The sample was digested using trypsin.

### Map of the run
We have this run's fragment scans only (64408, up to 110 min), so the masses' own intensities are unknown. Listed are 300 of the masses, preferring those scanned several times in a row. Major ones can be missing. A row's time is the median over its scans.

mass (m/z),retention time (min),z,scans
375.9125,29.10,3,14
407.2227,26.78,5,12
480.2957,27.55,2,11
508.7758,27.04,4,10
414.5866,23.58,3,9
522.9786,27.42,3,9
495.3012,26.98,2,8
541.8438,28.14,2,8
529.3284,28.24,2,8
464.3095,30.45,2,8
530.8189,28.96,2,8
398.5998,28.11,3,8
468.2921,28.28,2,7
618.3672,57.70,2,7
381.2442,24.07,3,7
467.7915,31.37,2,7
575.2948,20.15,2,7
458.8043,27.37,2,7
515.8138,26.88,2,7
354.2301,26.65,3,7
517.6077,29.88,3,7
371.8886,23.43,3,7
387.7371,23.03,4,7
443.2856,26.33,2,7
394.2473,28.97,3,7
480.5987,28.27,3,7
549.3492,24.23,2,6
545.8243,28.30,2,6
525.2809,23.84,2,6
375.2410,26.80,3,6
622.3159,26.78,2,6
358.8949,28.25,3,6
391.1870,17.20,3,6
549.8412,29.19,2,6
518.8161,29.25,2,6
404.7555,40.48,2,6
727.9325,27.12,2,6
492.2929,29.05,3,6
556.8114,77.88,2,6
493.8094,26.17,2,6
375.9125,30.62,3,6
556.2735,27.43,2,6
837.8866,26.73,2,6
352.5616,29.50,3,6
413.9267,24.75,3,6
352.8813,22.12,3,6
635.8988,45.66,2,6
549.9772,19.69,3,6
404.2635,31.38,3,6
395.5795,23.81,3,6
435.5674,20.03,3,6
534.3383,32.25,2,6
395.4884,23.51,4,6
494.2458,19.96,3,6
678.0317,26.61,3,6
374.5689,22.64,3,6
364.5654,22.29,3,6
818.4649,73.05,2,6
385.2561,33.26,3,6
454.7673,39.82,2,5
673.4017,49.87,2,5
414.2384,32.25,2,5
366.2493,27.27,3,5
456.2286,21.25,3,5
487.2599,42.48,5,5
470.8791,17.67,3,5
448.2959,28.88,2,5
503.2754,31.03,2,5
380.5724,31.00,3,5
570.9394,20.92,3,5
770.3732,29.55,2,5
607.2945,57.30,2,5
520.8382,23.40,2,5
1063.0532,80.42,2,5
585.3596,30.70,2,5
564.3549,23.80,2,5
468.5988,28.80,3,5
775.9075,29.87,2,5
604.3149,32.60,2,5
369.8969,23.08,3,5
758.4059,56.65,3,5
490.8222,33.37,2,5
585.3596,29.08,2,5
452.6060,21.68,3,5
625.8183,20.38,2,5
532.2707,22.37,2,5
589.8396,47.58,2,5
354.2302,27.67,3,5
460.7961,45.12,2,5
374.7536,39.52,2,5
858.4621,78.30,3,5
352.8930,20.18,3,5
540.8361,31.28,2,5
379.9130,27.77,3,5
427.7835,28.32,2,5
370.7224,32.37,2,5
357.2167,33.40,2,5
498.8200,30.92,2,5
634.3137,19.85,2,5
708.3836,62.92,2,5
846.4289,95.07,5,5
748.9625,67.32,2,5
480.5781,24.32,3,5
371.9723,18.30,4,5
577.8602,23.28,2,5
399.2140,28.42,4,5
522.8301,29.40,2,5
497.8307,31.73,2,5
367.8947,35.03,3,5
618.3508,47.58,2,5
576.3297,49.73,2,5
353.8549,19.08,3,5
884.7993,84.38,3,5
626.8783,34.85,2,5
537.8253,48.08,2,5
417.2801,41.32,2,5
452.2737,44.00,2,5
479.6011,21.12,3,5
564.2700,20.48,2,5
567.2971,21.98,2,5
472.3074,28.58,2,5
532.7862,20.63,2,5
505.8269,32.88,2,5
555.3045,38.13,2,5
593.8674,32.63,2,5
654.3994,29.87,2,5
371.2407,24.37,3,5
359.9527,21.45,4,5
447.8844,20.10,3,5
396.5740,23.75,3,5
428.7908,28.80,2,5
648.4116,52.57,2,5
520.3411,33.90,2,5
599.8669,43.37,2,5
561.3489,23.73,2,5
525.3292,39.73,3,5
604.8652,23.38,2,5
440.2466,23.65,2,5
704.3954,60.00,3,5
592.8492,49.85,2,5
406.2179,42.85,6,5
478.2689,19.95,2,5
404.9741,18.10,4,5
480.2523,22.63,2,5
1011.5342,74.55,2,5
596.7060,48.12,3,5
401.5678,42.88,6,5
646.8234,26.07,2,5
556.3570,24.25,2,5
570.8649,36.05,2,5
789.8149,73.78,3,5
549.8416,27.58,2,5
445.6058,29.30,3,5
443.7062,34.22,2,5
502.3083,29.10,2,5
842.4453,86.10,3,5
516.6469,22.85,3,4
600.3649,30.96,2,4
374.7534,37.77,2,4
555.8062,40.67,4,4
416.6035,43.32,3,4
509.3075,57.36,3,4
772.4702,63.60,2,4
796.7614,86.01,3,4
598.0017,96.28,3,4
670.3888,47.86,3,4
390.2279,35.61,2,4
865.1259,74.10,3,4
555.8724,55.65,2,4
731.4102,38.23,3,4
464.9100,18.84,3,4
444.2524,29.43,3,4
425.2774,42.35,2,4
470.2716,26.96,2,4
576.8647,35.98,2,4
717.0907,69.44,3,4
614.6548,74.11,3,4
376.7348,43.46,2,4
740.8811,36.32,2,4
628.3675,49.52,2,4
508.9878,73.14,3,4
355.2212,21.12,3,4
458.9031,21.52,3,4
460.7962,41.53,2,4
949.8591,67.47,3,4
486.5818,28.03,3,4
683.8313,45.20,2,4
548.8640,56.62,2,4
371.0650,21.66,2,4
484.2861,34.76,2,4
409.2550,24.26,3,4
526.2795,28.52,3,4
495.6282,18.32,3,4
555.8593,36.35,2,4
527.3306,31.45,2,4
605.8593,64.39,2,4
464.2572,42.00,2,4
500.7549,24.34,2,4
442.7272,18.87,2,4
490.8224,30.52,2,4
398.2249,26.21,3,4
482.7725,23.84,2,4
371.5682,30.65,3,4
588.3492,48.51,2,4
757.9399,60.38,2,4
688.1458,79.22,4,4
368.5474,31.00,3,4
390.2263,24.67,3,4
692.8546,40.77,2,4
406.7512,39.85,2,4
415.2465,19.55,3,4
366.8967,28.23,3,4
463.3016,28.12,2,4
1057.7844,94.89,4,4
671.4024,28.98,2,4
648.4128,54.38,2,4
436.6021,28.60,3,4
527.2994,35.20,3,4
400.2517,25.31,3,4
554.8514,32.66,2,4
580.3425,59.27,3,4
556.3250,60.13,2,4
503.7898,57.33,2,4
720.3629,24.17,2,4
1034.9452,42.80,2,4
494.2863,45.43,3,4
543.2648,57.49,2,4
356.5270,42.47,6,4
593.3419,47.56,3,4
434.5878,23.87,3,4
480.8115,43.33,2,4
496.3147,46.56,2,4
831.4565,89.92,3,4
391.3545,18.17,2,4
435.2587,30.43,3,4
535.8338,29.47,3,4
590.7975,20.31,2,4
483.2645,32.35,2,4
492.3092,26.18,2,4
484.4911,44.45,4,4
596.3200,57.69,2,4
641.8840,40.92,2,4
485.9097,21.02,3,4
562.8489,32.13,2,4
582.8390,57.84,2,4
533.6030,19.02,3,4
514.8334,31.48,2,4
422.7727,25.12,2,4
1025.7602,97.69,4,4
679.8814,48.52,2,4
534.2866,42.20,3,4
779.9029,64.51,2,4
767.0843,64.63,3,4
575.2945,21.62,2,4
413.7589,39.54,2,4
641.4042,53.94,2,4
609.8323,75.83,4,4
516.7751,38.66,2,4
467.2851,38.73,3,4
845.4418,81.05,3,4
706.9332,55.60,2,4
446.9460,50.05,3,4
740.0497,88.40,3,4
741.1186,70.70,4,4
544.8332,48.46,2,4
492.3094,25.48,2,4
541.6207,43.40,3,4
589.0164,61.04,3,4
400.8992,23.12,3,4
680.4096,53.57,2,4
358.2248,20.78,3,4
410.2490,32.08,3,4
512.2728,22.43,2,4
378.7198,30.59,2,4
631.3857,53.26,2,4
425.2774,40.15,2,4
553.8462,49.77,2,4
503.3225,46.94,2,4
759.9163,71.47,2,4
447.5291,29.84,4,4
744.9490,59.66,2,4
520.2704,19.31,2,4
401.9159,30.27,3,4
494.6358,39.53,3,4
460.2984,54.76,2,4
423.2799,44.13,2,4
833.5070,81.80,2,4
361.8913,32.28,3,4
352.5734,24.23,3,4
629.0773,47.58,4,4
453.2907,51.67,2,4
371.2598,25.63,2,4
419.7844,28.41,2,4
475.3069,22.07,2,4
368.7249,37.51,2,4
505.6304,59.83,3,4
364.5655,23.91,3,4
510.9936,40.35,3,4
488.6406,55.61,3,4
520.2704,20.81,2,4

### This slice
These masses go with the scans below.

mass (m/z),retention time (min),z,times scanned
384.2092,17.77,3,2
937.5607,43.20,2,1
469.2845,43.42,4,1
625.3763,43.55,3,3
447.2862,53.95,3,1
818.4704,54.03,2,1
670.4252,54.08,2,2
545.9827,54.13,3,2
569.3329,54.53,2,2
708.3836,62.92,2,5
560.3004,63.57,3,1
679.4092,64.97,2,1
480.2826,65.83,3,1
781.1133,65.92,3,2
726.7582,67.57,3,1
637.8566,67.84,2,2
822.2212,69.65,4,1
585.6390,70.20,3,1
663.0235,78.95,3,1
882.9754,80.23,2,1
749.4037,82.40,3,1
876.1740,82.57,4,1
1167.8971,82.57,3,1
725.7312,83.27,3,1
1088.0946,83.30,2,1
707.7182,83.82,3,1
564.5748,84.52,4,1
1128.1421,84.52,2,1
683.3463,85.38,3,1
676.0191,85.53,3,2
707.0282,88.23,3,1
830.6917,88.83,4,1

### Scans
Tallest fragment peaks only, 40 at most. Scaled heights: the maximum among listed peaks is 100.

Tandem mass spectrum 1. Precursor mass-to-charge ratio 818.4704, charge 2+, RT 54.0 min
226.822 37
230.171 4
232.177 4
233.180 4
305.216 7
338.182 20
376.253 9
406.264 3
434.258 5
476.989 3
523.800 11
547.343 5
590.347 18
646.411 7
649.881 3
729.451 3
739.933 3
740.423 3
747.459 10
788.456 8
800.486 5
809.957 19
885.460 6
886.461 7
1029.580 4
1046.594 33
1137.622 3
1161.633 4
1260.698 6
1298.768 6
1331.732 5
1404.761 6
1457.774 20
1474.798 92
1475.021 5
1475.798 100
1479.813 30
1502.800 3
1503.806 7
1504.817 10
First choice: [TMTpro]-AVDK[TMTpro]FEYR
Certainty: 90%
Peak labels: 338.182 -> y2, 1046.594 -> y5, 523.800 -> y5²⁺, 1161.633 -> y6, 1260.698 -> y7, 376.253 -> b1, 590.347 -> b3, 1298.768 -> b6, 649.881 -> b6²⁺, 1029.580 -> y5-NH3, 809.957 -> prec-NH3²⁺, 305.216 -> whole tag

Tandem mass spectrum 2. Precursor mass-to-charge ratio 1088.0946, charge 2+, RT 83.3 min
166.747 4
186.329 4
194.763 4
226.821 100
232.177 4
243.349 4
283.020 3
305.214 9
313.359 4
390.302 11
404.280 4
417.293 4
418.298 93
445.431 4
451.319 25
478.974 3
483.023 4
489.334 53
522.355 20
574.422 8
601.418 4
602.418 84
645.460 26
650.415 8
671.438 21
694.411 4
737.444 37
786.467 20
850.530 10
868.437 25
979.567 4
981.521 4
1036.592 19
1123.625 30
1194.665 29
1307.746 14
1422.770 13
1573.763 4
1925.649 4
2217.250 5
First choice: [TMTpro]-LALC[Trioxidation]DIASGEISQAK[TMTpro]
Certainty: 90%
Peak labels: 451.319 -> y1, 522.355 -> y2, 650.415 -> y3, 737.444 -> y4, 850.530 -> y5, 979.567 -> y6, 1036.592 -> y7, 1123.625 -> y8, 1194.665 -> y9, 1307.746 -> y10, 1422.770 -> y11, 1573.763 -> y12, 418.298 -> b1, 489.334 -> b2, 602.418 -> b3, 868.437 -> b5, 981.521 -> b6, 390.302 -> a1, 574.422 -> a3, 305.214 -> whole tag

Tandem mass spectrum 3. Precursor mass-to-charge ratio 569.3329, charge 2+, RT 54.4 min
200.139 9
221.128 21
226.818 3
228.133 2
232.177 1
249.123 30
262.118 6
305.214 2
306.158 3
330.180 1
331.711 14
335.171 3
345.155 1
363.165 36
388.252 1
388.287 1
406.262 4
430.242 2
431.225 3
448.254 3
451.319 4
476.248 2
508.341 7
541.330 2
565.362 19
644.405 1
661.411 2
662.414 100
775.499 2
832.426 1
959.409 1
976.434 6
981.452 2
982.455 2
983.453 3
First choice: TFNIPGGK[TMTpro]
Certainty: 99%
Peak labels: 451.319 -> y1, 508.341 -> y2, 565.362 -> y3, 662.414 -> y4, 331.711 -> y4²⁺, 775.499 -> y5, 388.252 -> y5²⁺, 249.123 -> b2, 363.165 -> b3, 476.248 -> b4, 644.405 -> y4-H2O, 345.155 -> b3-H2O, 221.128 -> a2, 335.171 -> a3, 448.254 -> a4, 200.139 -> NI-CO internal, 228.133 -> NI internal, 262.118 -> FN internal, 305.214 -> whole tag

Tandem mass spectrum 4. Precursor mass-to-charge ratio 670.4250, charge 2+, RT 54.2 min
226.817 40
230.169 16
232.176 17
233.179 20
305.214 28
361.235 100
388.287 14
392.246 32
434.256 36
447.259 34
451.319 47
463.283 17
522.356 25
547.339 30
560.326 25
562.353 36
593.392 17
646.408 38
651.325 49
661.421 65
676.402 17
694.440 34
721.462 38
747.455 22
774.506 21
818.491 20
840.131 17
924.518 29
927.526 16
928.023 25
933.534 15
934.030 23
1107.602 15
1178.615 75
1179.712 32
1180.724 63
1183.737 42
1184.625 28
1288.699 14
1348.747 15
First choice: [TMTpro]-ELVTAAK[TMTpro]
Certainty: 99%
Peak labels: 451.319 -> y1, 522.356 -> y2, 593.392 -> y3, 694.440 -> y4, 434.256 -> b1, 547.339 -> b2, 646.408 -> b3, 747.455 -> b4, 818.491 -> b5, 661.421 -> prec-H2O²⁺, 305.214 -> whole tag

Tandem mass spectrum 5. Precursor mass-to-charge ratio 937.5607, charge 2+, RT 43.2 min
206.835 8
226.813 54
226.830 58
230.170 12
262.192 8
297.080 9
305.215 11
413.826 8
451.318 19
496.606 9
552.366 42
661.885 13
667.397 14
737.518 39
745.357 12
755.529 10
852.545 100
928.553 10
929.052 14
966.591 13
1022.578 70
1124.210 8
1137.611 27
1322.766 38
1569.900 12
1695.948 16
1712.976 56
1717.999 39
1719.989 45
First choice: [TMTpro]-K[TMTpro]N[Deamidated]NLQDTK[TMTpro]
Certainty: 99%
Peak labels: 451.318 -> y1, 552.366 -> y2, 667.397 -> y3, 1022.578 -> y6, 1137.611 -> y7, 737.518 -> b1, 852.545 -> b2, 966.591 -> b3, 1322.766 -> b6, 661.885 -> b6²⁺, 928.553 -> prec-H2O²⁺, 929.052 -> prec-NH3²⁺, 305.215 -> whole tag

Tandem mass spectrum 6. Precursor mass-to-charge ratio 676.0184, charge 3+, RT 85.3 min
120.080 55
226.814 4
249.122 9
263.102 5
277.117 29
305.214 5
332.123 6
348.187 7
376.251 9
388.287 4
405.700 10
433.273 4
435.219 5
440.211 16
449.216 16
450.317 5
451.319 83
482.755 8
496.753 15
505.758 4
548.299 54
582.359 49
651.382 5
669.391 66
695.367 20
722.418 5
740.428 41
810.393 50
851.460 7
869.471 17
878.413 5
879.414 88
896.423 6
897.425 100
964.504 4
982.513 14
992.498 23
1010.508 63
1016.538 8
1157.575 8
First choice: [TMTpro]-AGDFDSLFEASMK[TMTpro]
Certainty: 99%
Peak labels: 451.319 -> y1, 582.359 -> y2, 669.391 -> y3, 740.428 -> y4, 869.471 -> y5, 1016.538 -> y6, 376.251 -> b1, 433.273 -> b2, 548.299 -> b3, 695.367 -> b4, 810.393 -> b5, 897.425 -> b6, 1010.508 -> b7, 1157.575 -> b8, 651.382 -> y3-H2O, 722.418 -> y4-H2O, 851.460 -> y5-H2O, 879.414 -> b6-H2O, 992.498 -> b7-H2O, 982.513 -> a7, 249.122 -> FE-CO internal, 263.102 -> DF internal, 277.117 -> FE internal, 120.080 -> immonium F, 305.214 -> whole tag

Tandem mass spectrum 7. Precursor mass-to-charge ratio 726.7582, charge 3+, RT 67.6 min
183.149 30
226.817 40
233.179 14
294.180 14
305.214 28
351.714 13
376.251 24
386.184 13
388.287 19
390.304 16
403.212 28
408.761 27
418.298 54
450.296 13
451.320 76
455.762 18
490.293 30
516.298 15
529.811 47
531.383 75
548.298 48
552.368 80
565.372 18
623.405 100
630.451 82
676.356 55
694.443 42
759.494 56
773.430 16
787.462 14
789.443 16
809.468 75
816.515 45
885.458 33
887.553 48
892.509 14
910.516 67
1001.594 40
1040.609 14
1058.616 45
First choice: [TMTpro]-IIVEGANGPITN[Deamidated]AATK[TMTpro]
Certainty: 99%
Peak labels: 451.320 -> y1, 552.368 -> y2, 623.405 -> y3, 694.443 -> y4, 809.468 -> y5, 910.516 -> y6, 455.762 -> y6²⁺, 418.298 -> b1, 531.383 -> b2, 630.451 -> b3, 759.494 -> b4, 816.515 -> b5, 887.553 -> b6, 1001.594 -> b7, 1058.616 -> b8, 892.509 -> y6-H2O, 1040.609 -> b8-H2O, 390.304 -> a1, 305.214 -> whole tag

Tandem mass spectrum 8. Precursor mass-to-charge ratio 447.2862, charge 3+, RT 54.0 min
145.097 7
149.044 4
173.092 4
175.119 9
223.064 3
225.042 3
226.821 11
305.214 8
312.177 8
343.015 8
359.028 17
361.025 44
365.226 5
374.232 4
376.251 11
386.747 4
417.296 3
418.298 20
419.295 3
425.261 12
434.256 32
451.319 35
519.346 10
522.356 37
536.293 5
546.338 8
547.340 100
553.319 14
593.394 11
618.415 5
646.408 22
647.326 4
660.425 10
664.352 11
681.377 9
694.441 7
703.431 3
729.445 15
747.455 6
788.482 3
The same neutral mass as scan 4, in a different charge state and at about the same time. Recurring here: scan 4's b1, b2, b3, b4, y1, y2, y3 and y4.
First choice: [TMTpro]-ELVTAAK[TMTpro]
Certainty: 99%
Peak labels: 451.319 -> y1, 522.356 -> y2, 593.394 -> y3, 694.441 -> y4, 434.256 -> b1, 547.340 -> b2, 646.408 -> b3, 747.455 -> b4, 729.445 -> b4-H2O, 519.346 -> a2, 618.415 -> a3, 145.097 -> TA-CO internal, 173.092 -> TA internal, 305.214 -> whole tag
Looks chimeric with: [TMTpro]-LELQQLHR/3 at m/z 447.60, with 175.119 -> y1, 312.177 -> y2, 425.261 -> y3, 553.319 -> y4, 660.425 -> b3, 681.377 -> y5, 788.482 -> b4

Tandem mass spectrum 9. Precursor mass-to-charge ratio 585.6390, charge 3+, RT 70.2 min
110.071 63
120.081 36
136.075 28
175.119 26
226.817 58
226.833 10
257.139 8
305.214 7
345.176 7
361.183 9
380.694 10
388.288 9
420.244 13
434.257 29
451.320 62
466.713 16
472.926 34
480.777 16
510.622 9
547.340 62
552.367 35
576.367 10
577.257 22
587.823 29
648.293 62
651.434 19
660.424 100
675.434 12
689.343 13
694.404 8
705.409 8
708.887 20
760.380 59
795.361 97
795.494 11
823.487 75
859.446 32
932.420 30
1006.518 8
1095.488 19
First choice: [TMTpro]-ELLYHFASEADR
Certainty: 99%
Peak labels: 175.119 -> y1, 361.183 -> y3, 577.257 -> y5, 648.293 -> y6, 795.361 -> y7, 932.420 -> y8, 466.713 -> y8²⁺, 1095.488 -> y9, 434.257 -> b1, 547.340 -> b2, 660.424 -> b3, 823.487 -> b4, 480.777 -> b5²⁺, 795.494 -> a4, 110.071 -> immonium H, 120.081 -> immonium F, 136.075 -> immonium Y, 305.214 -> whole tag
Looks chimeric with: [TMTpro]-DPDGAVFVVTK[TMTpro]/3 at m/z 586.01, with 451.320 -> y1, 552.367 -> y2, 651.434 -> y3, 689.343 -> b4, 760.380 -> b5, 859.446 -> b6, 1006.518 -> b7

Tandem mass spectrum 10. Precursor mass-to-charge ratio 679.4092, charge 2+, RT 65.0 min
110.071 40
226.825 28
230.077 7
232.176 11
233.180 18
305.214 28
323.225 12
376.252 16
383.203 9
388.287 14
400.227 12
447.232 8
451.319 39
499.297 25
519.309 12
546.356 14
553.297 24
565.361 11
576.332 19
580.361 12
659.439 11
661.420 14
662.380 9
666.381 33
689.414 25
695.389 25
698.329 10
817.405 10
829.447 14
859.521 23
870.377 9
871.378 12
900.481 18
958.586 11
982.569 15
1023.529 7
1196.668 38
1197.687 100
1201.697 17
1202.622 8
First choice: none found

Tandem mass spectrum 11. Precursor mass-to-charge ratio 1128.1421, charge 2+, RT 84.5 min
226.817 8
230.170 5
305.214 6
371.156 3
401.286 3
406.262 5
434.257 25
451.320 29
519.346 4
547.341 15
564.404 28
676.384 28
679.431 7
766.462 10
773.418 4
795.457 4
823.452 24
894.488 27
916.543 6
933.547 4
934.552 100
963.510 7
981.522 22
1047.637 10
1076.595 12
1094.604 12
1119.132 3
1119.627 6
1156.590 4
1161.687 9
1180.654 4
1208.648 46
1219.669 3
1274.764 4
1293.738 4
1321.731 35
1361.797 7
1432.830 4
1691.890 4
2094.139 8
First choice: [TMTpro]-EIEFASLNIPASDIK[TMTpro]
Certainty: 99%
Peak labels: 451.320 -> y1, 564.404 -> y2, 679.431 -> y3, 766.462 -> y4, 934.552 -> y6, 1047.637 -> y7, 1161.687 -> y8, 1274.764 -> y9, 1361.797 -> y10, 1432.830 -> y11, 434.257 -> b1, 547.341 -> b2, 676.384 -> b3, 823.452 -> b4, 894.488 -> b5, 981.522 -> b6, 1094.604 -> b7, 1208.648 -> b8, 1321.731 -> b9, 1691.890 -> b13, 916.543 -> y6-H2O, 963.510 -> b6-H2O, 1076.595 -> b7-H2O, 406.262 -> a1, 519.346 -> a2, 795.457 -> a4, 1180.654 -> a8, 1293.738 -> a9, 1119.132 -> prec-H2O²⁺, 1119.627 -> prec-NH3²⁺, 371.156 -> PASD internal, 305.214 -> whole tag

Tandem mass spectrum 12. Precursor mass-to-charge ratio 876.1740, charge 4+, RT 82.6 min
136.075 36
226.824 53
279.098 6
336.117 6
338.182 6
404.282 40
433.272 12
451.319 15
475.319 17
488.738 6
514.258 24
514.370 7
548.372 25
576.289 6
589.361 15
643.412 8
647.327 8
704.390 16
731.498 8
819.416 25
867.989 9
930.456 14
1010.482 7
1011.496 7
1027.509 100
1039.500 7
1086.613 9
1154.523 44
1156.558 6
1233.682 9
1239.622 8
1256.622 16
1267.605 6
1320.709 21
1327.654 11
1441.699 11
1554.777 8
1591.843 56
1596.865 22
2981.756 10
First choice: [TMTpro]-VANDDGYDLGQGAGFYLNATQPPWATHYR
Certainty: 99%
Peak labels: 338.182 -> y2, 576.289 -> y4, 647.327 -> y5, 930.456 -> y7, 1027.509 -> y8, 514.258 -> y8²⁺, 1256.622 -> y10, 1327.654 -> y11, 1441.699 -> y12, 1554.777 -> y13, 404.282 -> b1, 475.319 -> b2, 589.361 -> b3, 704.390 -> b4, 819.416 -> b5, 1039.500 -> b7, 1154.523 -> b8, 1267.605 -> b9, 1010.482 -> y8-NH3, 279.098 -> YD internal, 336.117 -> DGY internal, 136.075 -> immonium Y
Looks chimeric with: [TMTpro]-QSFGGLSEEILLR/2 at m/z 876.99, with 514.370 -> y4, 643.412 -> y5, 1086.613 -> y10, 1233.682 -> y11, 1239.622 -> b9, 1320.709 -> y12

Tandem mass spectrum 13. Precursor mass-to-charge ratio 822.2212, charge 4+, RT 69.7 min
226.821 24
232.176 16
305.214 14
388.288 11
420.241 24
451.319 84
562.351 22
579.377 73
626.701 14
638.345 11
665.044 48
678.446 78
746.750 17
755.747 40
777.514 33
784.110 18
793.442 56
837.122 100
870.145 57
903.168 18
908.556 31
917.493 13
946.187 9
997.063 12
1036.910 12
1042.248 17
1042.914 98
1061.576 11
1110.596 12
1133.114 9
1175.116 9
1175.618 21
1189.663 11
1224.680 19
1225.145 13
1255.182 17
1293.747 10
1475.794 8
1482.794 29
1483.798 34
First choice: [TMTpro]-TQGVELEIRK[TMTpro]DDGNTIMVVQK[TMTpro]
Certainty: 90%
Peak labels: 451.319 -> y1, 579.377 -> y2, 678.446 -> y3, 777.514 -> y4, 908.556 -> y5, 1293.747 -> y9, 1061.576 -> b7, 626.701 -> b11³⁺, 997.063 -> b12²⁺, 665.044 -> b12³⁺, 1133.114 -> b15²⁺, 755.747 -> b15³⁺, 1189.663 -> b16²⁺, 793.442 -> b16³⁺, 1255.182 -> b17²⁺, 837.122 -> b17³⁺, 870.145 -> b18³⁺, 903.168 -> b19³⁺, 562.351 -> y2-NH3, 305.214 -> whole tag

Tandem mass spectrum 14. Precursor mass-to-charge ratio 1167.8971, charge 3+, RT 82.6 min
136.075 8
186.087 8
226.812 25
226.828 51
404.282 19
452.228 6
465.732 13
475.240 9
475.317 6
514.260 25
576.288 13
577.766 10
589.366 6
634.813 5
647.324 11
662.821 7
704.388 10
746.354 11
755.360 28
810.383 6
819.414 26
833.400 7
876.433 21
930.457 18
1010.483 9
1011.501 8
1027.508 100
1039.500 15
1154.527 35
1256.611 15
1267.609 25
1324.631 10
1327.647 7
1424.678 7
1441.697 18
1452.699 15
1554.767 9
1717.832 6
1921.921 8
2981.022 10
The same neutral mass as scan 12, in a different charge state and at about the same time. Shared peaks include scan 12's y5, y7, y8, y8²⁺, y10, y11, y12 and y13.
First choice: [TMTpro]-VANDDGYDLGQGAGFYLNATQPPWATHYR
Certainty: 99%
Peak labels: 475.240 -> y3, 576.288 -> y4, 647.324 -> y5, 833.400 -> y6, 930.457 -> y7, 465.732 -> y7²⁺, 1027.508 -> y8, 514.260 -> y8²⁺, 1256.611 -> y10, 1327.647 -> y11, 1441.697 -> y12, 1554.767 -> y13, 1717.832 -> y14, 1921.921 -> y16, 404.282 -> b1, 475.317 -> b2, 589.366 -> b3, 704.388 -> b4, 819.414 -> b5, 876.433 -> b6, 1039.500 -> b7, 1154.527 -> b8, 1267.609 -> b9, 1324.631 -> b10, 1452.699 -> b11, 1010.483 -> y8-NH3, 1424.678 -> y12-NH3, 1011.501 -> a7, 186.087 -> AN internal, 452.228 -> PPWA internal, 136.075 -> immonium Y

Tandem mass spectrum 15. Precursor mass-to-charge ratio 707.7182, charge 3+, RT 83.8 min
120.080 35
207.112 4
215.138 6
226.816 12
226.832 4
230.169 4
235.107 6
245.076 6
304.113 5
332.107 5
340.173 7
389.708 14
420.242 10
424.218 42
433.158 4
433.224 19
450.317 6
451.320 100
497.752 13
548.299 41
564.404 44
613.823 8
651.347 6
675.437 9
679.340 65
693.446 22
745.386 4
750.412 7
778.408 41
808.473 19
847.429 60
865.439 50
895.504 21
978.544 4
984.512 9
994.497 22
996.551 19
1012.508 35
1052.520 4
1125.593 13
First choice: [TMTpro]-DQMVSFLTSDEIK[TMTpro]
Certainty: 99%
Peak labels: 451.320 -> y1, 564.404 -> y2, 693.446 -> y3, 808.473 -> y4, 895.504 -> y5, 996.551 -> y6, 420.242 -> b1, 548.299 -> b2, 679.340 -> b3, 778.408 -> b4, 865.439 -> b5, 1012.508 -> b6, 1125.593 -> b7, 675.437 -> y3-H2O, 978.544 -> y6-H2O, 847.429 -> b5-H2O, 994.497 -> b6-H2O, 651.347 -> a3, 750.412 -> a4, 984.512 -> a6, 207.112 -> SF-CO internal, 215.138 -> LT internal, 235.107 -> SF internal, 245.076 -> DE internal, 304.113 -> TSD internal, 332.107 -> SDE internal, 433.158 -> TSDE internal, 120.080 -> immonium F

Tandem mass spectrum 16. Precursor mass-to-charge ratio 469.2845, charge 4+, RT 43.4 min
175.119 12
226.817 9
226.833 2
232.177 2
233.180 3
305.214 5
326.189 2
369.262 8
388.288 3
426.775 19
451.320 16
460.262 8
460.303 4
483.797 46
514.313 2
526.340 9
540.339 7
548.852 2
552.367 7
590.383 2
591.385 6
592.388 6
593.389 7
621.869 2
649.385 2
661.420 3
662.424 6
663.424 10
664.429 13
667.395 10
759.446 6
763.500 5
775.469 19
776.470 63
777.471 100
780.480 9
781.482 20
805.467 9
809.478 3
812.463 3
The same neutral mass as scan 5, at another charge and at about the same time. Recurring here: scan 5's y1, y2 and y3.
First choice: [TMTpro]-K[TMTpro]N[Deamidated]NLQDTK[TMTpro]
Certainty: 90%
Other possibilities: [TMTpro]-K[TMTpro]NN[Deamidated]LQDTK[TMTpro] (prob. 10%)
These differ only in where the modification sits.
Peak labels, taking the likeliest candidate: 451.320 -> y1, 552.367 -> y2, 667.395 -> y3, 369.262 -> b1²⁺, 426.775 -> b2²⁺, 483.797 -> b3²⁺, 540.339 -> b4²⁺, 649.385 -> y3-H2O, 305.214 -> whole tag

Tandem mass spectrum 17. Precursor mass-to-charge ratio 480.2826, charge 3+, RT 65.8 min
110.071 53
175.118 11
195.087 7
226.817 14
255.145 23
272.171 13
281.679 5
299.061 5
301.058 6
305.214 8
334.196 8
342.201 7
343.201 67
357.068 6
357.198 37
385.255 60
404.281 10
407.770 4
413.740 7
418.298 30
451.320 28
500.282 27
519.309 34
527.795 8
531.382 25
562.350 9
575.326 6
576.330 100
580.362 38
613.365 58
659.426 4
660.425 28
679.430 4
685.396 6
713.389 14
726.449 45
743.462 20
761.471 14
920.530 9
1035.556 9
First choice: [TMTpro]-VDGHLLDLPR
Certainty: 99%
Peak labels: 175.118 -> y1, 272.171 -> y2, 385.255 -> y3, 500.282 -> y4, 613.365 -> y5, 726.449 -> y6, 920.530 -> y8, 1035.556 -> y9, 404.281 -> b1, 519.309 -> b2, 576.330 -> b3, 713.389 -> b4, 357.198 -> b4²⁺, 413.740 -> b5²⁺, 527.795 -> b7²⁺, 255.145 -> y2-NH3, 575.326 -> b8-H2O²⁺, 685.396 -> a4, 195.087 -> GH internal, 342.201 -> LLD internal, 110.071 -> immonium H, 305.214 -> whole tag

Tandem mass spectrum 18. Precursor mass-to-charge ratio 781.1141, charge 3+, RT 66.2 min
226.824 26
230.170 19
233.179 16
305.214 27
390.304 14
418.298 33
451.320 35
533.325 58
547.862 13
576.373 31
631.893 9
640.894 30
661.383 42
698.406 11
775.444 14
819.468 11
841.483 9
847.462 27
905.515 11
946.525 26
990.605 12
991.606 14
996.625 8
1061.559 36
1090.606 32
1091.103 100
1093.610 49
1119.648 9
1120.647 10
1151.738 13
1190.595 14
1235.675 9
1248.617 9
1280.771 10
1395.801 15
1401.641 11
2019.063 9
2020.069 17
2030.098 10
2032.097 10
First choice: [TMTpro]-IDQWVDEGPNK[TMTpro]K[TMTpro]
Certainty: 99%
Peak labels: 451.320 -> y1, 547.862 -> y4²⁺, 1151.738 -> y5, 576.373 -> y5²⁺, 1280.771 -> y6, 640.894 -> y6²⁺, 1395.801 -> y7, 698.406 -> y7²⁺, 418.298 -> b1, 533.325 -> b2, 661.383 -> b3, 847.462 -> b4, 946.525 -> b5, 1061.559 -> b6, 1190.595 -> b7, 631.893 -> y6-H2O²⁺, 390.304 -> a1, 819.468 -> a4, 775.444 -> prec-NH3³⁺, 305.214 -> whole tag

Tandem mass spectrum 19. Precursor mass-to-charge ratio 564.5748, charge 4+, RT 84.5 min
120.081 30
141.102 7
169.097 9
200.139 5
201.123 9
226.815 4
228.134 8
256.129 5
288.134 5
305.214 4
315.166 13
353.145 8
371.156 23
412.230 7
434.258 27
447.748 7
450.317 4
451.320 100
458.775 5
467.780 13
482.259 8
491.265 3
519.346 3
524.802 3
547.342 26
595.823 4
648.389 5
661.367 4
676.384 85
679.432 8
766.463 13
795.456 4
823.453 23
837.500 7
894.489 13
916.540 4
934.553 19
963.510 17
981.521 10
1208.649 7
Same neutral mass as scan 11, in a different charge state and at about the same time. Shared peaks include that scan's b4, b5, b6, b8, y1, y3, y4 and y6.
First choice: [TMTpro]-EIEFASLNIPASDIK[TMTpro]
Certainty: 99%
Peak labels: 451.320 -> y1, 679.432 -> y3, 766.463 -> y4, 837.500 -> y5, 934.553 -> y6, 467.780 -> y6²⁺, 434.258 -> b1, 547.342 -> b2, 676.384 -> b3, 823.453 -> b4, 894.489 -> b5, 981.521 -> b6, 1208.649 -> b8, 916.540 -> y6-H2O, 458.775 -> y6-H2O²⁺, 963.510 -> b6-H2O, 519.346 -> a2, 648.389 -> a3, 795.456 -> a4, 141.102 -> PA-CO internal, 169.097 -> PA internal, 200.139 -> LN-CO internal, 201.123 -> SL internal, 228.134 -> LN internal, 256.129 -> PAS internal, 315.166 -> SLN internal, 371.156 -> PASD internal, 120.081 -> immonium F, 305.214 -> whole tag

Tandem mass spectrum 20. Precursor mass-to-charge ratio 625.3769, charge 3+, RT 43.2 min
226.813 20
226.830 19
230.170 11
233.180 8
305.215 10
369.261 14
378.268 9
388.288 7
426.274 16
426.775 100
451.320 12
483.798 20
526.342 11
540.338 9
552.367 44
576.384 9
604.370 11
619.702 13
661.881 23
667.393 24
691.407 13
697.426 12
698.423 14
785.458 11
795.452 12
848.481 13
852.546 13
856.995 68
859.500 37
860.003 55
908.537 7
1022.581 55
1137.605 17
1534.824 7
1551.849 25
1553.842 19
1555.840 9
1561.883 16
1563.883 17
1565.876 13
The same neutral mass as scan 16, in a different charge state and at about the same time. Recurring here: that scan's b1²⁺, b2²⁺, b3²⁺, b4²⁺, y1, y2 and y3.
First choice: [TMTpro]-K[TMTpro]N[Deamidated]NLQDTK[TMTpro]
Certainty: 99%
Peak labels: 451.320 -> y1, 552.367 -> y2, 667.393 -> y3, 795.452 -> y4, 908.537 -> y5, 1022.581 -> y6, 1137.605 -> y7, 369.261 -> b1²⁺, 852.546 -> b2, 426.775 -> b2²⁺, 483.798 -> b3²⁺, 540.338 -> b4²⁺, 604.370 -> b5²⁺, 661.881 -> b6²⁺, 619.702 -> prec-NH3³⁺, 305.215 -> whole tag

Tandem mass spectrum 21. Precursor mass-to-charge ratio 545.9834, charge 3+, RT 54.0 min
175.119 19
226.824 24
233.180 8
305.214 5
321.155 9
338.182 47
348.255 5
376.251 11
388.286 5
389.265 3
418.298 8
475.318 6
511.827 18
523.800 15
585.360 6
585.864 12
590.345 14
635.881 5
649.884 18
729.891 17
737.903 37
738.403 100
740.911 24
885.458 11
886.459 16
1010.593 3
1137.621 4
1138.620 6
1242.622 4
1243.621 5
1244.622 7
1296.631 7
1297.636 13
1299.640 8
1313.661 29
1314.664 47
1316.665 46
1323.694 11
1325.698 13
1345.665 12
Same neutral mass as scan 1, at another charge and at about the same time. Shared peaks include scan 1's b1, b3, b6²⁺, y2 and y5²⁺.
First choice: [TMTpro]-AVDK[TMTpro]FEYR
Certainty: 99%
Peak labels: 175.119 -> y1, 338.182 -> y2, 523.800 -> y5²⁺, 376.251 -> b1, 475.318 -> b2, 590.345 -> b3, 511.827 -> b4²⁺, 585.360 -> b5²⁺, 649.884 -> b6²⁺, 321.155 -> y2-NH3, 348.255 -> a1, 305.214 -> whole tag

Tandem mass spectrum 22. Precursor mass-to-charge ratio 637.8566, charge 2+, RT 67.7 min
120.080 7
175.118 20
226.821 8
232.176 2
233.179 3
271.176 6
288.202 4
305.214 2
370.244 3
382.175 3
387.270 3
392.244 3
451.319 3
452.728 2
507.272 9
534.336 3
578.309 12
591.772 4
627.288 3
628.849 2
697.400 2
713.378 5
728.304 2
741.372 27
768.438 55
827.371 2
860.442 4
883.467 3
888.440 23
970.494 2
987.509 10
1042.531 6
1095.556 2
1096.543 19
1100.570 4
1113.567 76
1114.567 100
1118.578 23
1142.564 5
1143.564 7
First choice: [TMTpro]-SDAYFVLR
Certainty: 99%
Peak labels: 175.118 -> y1, 288.202 -> y2, 387.270 -> y3, 534.336 -> y4, 697.400 -> y5, 768.438 -> y6, 883.467 -> y7, 392.244 -> b1, 507.272 -> b2, 578.309 -> b3, 741.372 -> b4, 888.440 -> b5, 987.509 -> b6, 271.176 -> y2-NH3, 370.244 -> y3-NH3, 713.378 -> a4, 860.442 -> a5, 628.849 -> prec-H2O²⁺, 382.175 -> AYF internal, 120.080 -> immonium F, 305.214 -> whole tag

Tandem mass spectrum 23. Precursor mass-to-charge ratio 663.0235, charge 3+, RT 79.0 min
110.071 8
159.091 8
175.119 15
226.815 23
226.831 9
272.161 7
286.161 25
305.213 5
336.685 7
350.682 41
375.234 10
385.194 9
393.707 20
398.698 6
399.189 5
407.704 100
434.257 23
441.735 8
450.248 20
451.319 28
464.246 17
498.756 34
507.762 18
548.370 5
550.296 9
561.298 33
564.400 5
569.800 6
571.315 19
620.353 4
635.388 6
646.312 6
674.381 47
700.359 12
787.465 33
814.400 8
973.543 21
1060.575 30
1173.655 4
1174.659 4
First choice: [TMTpro]-EHENISWILGESLR
Certainty: 99%
Peak labels: 175.119 -> y1, 375.234 -> y3, 561.298 -> y5, 674.381 -> y6, 787.465 -> y7, 973.543 -> y8, 1060.575 -> y9, 1173.655 -> y10, 434.257 -> b1, 571.315 -> b2, 286.161 -> b2²⁺, 700.359 -> b3, 350.682 -> b3²⁺, 814.400 -> b4, 407.704 -> b4²⁺, 464.246 -> b5²⁺, 507.762 -> b6²⁺, 398.698 -> b4-H2O²⁺, 399.189 -> b4-NH3²⁺, 498.756 -> b6-H2O²⁺, 110.071 -> immonium H, 159.091 -> immonium W, 305.213 -> whole tag, 1174.659 -> y10 isotope

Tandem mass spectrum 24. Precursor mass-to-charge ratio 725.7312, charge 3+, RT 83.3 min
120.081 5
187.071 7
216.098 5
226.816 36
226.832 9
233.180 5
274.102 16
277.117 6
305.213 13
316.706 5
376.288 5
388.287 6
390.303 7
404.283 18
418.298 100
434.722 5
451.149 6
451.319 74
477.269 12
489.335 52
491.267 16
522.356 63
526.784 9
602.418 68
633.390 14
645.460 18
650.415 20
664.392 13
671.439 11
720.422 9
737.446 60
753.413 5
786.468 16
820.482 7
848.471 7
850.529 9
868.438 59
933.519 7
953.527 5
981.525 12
The same neutral mass as scan 2, at another charge and at about the same time. The peaks in common include scan 2's b3, b5, b6, y1, y2, y3, y4 and y5.
First choice: [TMTpro]-LALC[Trioxidation]DIASGEISQAK[TMTpro]
Certainty: 90%
Peak labels: 451.319 -> y1, 522.356 -> y2, 650.415 -> y3, 737.446 -> y4, 850.529 -> y5, 418.298 -> b1, 489.335 -> b2, 602.418 -> b3, 753.413 -> b4, 868.438 -> b5, 981.525 -> b6, 633.390 -> y3-NH3, 720.422 -> y4-NH3, 390.303 -> a1, 953.527 -> a6, 187.071 -> GE internal, 216.098 -> SQ internal, 274.102 -> SGE internal, 451.149 -> ALC[Trioxidation]D internal, 305.213 -> whole tag

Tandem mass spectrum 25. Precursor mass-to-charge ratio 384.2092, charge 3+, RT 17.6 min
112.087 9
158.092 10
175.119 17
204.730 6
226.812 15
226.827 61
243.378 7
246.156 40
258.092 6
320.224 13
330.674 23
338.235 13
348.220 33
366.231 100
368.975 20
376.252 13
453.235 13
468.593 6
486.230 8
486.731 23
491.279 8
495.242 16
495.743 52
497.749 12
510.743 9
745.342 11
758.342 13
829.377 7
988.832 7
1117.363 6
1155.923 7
First choice: [TMTpro]-ADREEAR
Certainty: 75%
Peak labels: 175.119 -> y1, 246.156 -> y2, 330.674 -> y5²⁺, 376.252 -> b1, 491.279 -> b2, 453.235 -> b5²⁺, 158.092 -> y1-NH3, 486.230 -> y4-H2O, 758.342 -> y6-NH3, 112.087 -> immonium R-NH3

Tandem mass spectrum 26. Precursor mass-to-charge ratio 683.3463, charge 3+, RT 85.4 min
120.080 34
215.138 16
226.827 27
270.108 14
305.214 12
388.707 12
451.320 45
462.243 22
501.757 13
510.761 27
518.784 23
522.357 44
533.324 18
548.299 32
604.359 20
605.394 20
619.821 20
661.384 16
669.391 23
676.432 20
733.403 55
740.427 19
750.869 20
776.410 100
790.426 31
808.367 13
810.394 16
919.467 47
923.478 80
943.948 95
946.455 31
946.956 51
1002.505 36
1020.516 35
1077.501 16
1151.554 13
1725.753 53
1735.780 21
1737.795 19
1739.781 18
First choice: [TMTpro]-AGDFDSLFEASMK[TMTpro] with a sodium ion in place of a proton (+21.982 Da) (unlocalised)
Certainty: 30%
Other possibilities: [TMTpro]-AGDFDLSFEASMK[TMTpro] with a sodium ion in place of a proton (+21.982 Da); the site is not settled (prob. 10%)
Two adjacent residues could be the other way round.
Peak labels, taking the likeliest candidate: 451.320 -> y1, 669.391 -> y3, 740.427 -> y4, 619.821 -> y8²⁺, 750.869 -> y10²⁺, 548.299 -> b3, 810.394 -> b5, 1020.516 -> y6-H2O, 510.761 -> y6-H2O²⁺, 120.080 -> immonium F, 305.214 -> whole tag

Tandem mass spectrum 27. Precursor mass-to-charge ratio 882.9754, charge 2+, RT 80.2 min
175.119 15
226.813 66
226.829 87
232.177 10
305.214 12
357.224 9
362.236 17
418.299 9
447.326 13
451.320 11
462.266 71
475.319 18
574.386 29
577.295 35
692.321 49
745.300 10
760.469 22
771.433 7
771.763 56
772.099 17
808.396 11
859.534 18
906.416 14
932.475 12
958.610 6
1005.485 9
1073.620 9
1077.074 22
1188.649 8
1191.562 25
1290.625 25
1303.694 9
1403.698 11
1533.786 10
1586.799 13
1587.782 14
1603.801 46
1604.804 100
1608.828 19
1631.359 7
First choice: [TMTpro]-GIVWVVDDDSSIR
Certainty: 99%
Peak labels: 175.119 -> y1, 462.266 -> y4, 577.295 -> y5, 692.321 -> y6, 906.416 -> y8, 1005.485 -> y9, 1191.562 -> y10, 1290.625 -> y11, 362.236 -> b1, 475.319 -> b2, 574.386 -> b3, 760.469 -> b4, 859.534 -> b5, 958.610 -> b6, 1073.620 -> b7, 1188.649 -> b8, 1303.694 -> b9, 357.224 -> y3-H2O, 447.326 -> a2, 305.214 -> whole tag

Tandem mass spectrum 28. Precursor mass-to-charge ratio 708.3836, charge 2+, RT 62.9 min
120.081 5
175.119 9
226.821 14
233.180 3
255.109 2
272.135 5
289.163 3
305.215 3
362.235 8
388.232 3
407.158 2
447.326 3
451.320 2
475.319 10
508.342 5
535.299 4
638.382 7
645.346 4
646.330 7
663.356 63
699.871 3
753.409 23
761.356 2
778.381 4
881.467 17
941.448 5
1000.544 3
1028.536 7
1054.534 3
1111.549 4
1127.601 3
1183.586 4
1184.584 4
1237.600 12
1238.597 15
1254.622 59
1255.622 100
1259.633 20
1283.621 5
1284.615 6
First choice: [TMTpro]-GIYDQFVNR
Certainty: 99%
Peak labels: 175.119 -> y1, 289.163 -> y2, 388.232 -> y3, 535.299 -> y4, 663.356 -> y5, 778.381 -> y6, 941.448 -> y7, 1054.534 -> y8, 362.235 -> b1, 475.319 -> b2, 638.382 -> b3, 753.409 -> b4, 881.467 -> b5, 1028.536 -> b6, 1127.601 -> b7, 272.135 -> y2-NH3, 646.330 -> y5-NH3, 761.356 -> y6-NH3, 447.326 -> a2, 1000.544 -> a6, 699.871 -> prec-NH3²⁺, 407.158 -> YDQ internal, 120.081 -> immonium F, 305.215 -> whole tag

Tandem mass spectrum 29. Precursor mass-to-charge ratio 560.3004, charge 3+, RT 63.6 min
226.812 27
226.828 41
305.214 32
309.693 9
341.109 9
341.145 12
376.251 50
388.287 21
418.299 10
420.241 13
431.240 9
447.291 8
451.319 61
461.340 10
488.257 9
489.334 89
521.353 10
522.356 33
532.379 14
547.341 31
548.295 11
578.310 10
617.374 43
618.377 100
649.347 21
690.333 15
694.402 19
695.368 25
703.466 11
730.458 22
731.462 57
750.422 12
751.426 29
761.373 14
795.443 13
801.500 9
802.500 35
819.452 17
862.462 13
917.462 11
First choice: [TMTpro]-DGTALGVAMANAAGR
Certainty: 90%
Peak labels: 488.257 -> y5, 690.333 -> y7, 761.373 -> y8, 917.462 -> y10, 420.241 -> b1, 578.310 -> b3, 649.347 -> b4, 819.452 -> b6, 305.214 -> whole tag
Looks chimeric with: [TMTpro]-LEALAQGGDAK[TMTpro]/3 at m/z 561.00, with 451.319 -> y1, 522.356 -> y2, 547.341 -> b2, 618.377 -> b3, 694.402 -> y4, 731.462 -> b4, 751.426 -> y5, 802.500 -> b5

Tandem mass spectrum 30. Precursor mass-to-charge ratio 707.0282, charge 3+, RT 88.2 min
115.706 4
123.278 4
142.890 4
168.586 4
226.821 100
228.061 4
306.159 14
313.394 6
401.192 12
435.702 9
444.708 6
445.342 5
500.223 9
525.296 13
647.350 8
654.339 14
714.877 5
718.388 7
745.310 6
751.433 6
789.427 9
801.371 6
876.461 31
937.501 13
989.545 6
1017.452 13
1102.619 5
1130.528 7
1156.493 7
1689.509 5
First choice: [TMTpro]-GYEM[Oxidation]SELLSAALLDMR
Certainty: 99%
Peak labels: 306.159 -> y2, 647.350 -> y5, 718.388 -> y6, 789.427 -> y7, 876.461 -> y8, 989.545 -> y9, 1102.619 -> y10, 525.296 -> b2, 654.339 -> b3, 801.371 -> b4, 1017.452 -> b6, 1130.528 -> b7

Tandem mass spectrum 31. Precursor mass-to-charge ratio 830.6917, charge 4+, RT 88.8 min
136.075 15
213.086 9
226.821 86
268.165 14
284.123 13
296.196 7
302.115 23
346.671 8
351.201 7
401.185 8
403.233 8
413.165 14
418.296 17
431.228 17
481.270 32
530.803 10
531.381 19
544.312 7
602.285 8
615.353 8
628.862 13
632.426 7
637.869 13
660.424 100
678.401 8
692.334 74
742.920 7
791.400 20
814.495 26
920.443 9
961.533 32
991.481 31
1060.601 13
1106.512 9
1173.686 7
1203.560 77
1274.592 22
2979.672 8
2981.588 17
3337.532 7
First choice: [TMTpro]-ILEPGM[Oxidation]VLTVEPGLYIAPDAEVPEQYR
Certainty: 99%
Peak labels: 692.334 -> y5, 346.671 -> y5²⁺, 791.400 -> y6, 920.443 -> y7, 991.481 -> y8, 1106.512 -> y9, 1203.560 -> y10, 602.285 -> y10²⁺, 1274.592 -> y11, 418.296 -> b1, 531.381 -> b2, 660.424 -> b3, 814.495 -> b5, 961.533 -> b6, 1060.601 -> b7, 1173.686 -> b8, 632.426 -> a3, 213.086 -> PD internal, 268.165 -> PGL internal, 284.123 -> EPG internal, 302.115 -> PGM[Oxidation] internal, 401.185 -> PGM[Oxidation]V internal, 413.165 -> PDAE internal, 431.228 -> PGLY internal, 544.312 -> PGLYI internal, 615.353 -> PGLYIA internal, 136.075 -> immonium Y

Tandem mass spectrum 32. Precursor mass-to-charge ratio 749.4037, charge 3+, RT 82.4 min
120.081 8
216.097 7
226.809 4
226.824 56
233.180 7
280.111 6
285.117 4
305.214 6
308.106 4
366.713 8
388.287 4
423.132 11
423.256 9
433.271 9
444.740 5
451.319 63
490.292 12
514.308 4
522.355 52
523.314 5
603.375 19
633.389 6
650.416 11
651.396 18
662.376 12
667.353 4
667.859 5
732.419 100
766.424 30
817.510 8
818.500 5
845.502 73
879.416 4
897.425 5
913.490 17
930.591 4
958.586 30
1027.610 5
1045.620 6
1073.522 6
First choice: [TMTpro]-QGLEIISQC[Carbamidomethyl]FDEAK[TMTpro]
Certainty: 99%
Peak labels: 451.319 -> y1, 522.355 -> y2, 651.396 -> y3, 766.424 -> y4, 913.490 -> y5, 1073.522 -> y6, 433.271 -> b1, 490.292 -> b2, 603.375 -> b3, 732.419 -> b4, 845.502 -> b5, 958.586 -> b6, 1045.620 -> b7, 633.389 -> y3-H2O, 1027.610 -> b7-H2O, 817.510 -> a5, 930.591 -> a6, 216.097 -> SQ internal, 280.111 -> C[Carbamidomethyl]F-CO internal, 308.106 -> C[Carbamidomethyl]F internal, 423.132 -> C[Carbamidomethyl]FD internal, 120.081 -> immonium F, 305.214 -> whole tag

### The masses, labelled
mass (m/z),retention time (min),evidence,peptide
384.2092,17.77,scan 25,[TMTpro]-ADREEAR (uncertain)
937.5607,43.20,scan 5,[TMTpro]-K[TMTpro]N[Deamidated]NLQDTK[TMTpro]
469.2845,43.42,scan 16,[TMTpro]-K[TMTpro]N[Deamidated]NLQDTK[TMTpro] (site uncertain)
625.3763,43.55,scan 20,[TMTpro]-K[TMTpro]N[Deamidated]NLQDTK[TMTpro]
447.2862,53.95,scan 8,[TMTpro]-ELVTAAK[TMTpro]
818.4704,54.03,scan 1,[TMTpro]-AVDK[TMTpro]FEYR
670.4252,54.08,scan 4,[TMTpro]-ELVTAAK[TMTpro]
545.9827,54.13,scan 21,[TMTpro]-AVDK[TMTpro]FEYR
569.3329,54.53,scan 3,TFNIPGGK[TMTpro]
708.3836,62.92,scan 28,[TMTpro]-GIYDQFVNR
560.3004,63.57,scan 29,[TMTpro]-DGTALGVAMANAAGR
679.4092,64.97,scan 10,unlabelled
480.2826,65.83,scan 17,[TMTpro]-VDGHLLDLPR
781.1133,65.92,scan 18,[TMTpro]-IDQWVDEGPNK[TMTpro]K[TMTpro]
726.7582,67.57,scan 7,[TMTpro]-IIVEGANGPITN[Deamidated]AATK[TMTpro]
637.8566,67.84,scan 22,[TMTpro]-SDAYFVLR
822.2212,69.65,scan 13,[TMTpro]-TQGVELEIRK[TMTpro]DDGNTIMVVQK[TMTpro]
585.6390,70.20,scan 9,[TMTpro]-ELLYHFASEADR
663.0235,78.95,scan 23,[TMTpro]-EHENISWILGESLR
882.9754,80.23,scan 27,[TMTpro]-GIVWVVDDDSSIR
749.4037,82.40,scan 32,[TMTpro]-QGLEIISQC[Carbamidomethyl]FDEAK[TMTpro]
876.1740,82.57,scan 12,[TMTpro]-VANDDGYDLGQGAGFYLNATQPPWATHYR
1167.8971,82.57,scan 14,[TMTpro]-VANDDGYDLGQGAGFYLNATQPPWATHYR
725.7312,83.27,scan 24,[TMTpro]-LALC[Trioxidation]DIASGEISQAK[TMTpro]
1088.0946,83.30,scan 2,[TMTpro]-LALC[Trioxidation]DIASGEISQAK[TMTpro]
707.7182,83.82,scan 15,[TMTpro]-DQMVSFLTSDEIK[TMTpro]
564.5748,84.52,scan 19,[TMTpro]-EIEFASLNIPASDIK[TMTpro]
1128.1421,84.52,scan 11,[TMTpro]-EIEFASLNIPASDIK[TMTpro]
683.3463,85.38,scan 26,[TMTpro]-AGDFDSLFEASMK[TMTpro] with a sodium ion in place of a proton (+21.982 Da) (unlocalised) (only a guess)
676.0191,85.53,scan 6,[TMTpro]-AGDFDSLFEASMK[TMTpro]
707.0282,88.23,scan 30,[TMTpro]-GYEM[Oxidation]SELLSAALLDMR
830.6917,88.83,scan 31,[TMTpro]-ILEPGM[Oxidation]VLTVEPGLYIAPDAEVPEQYR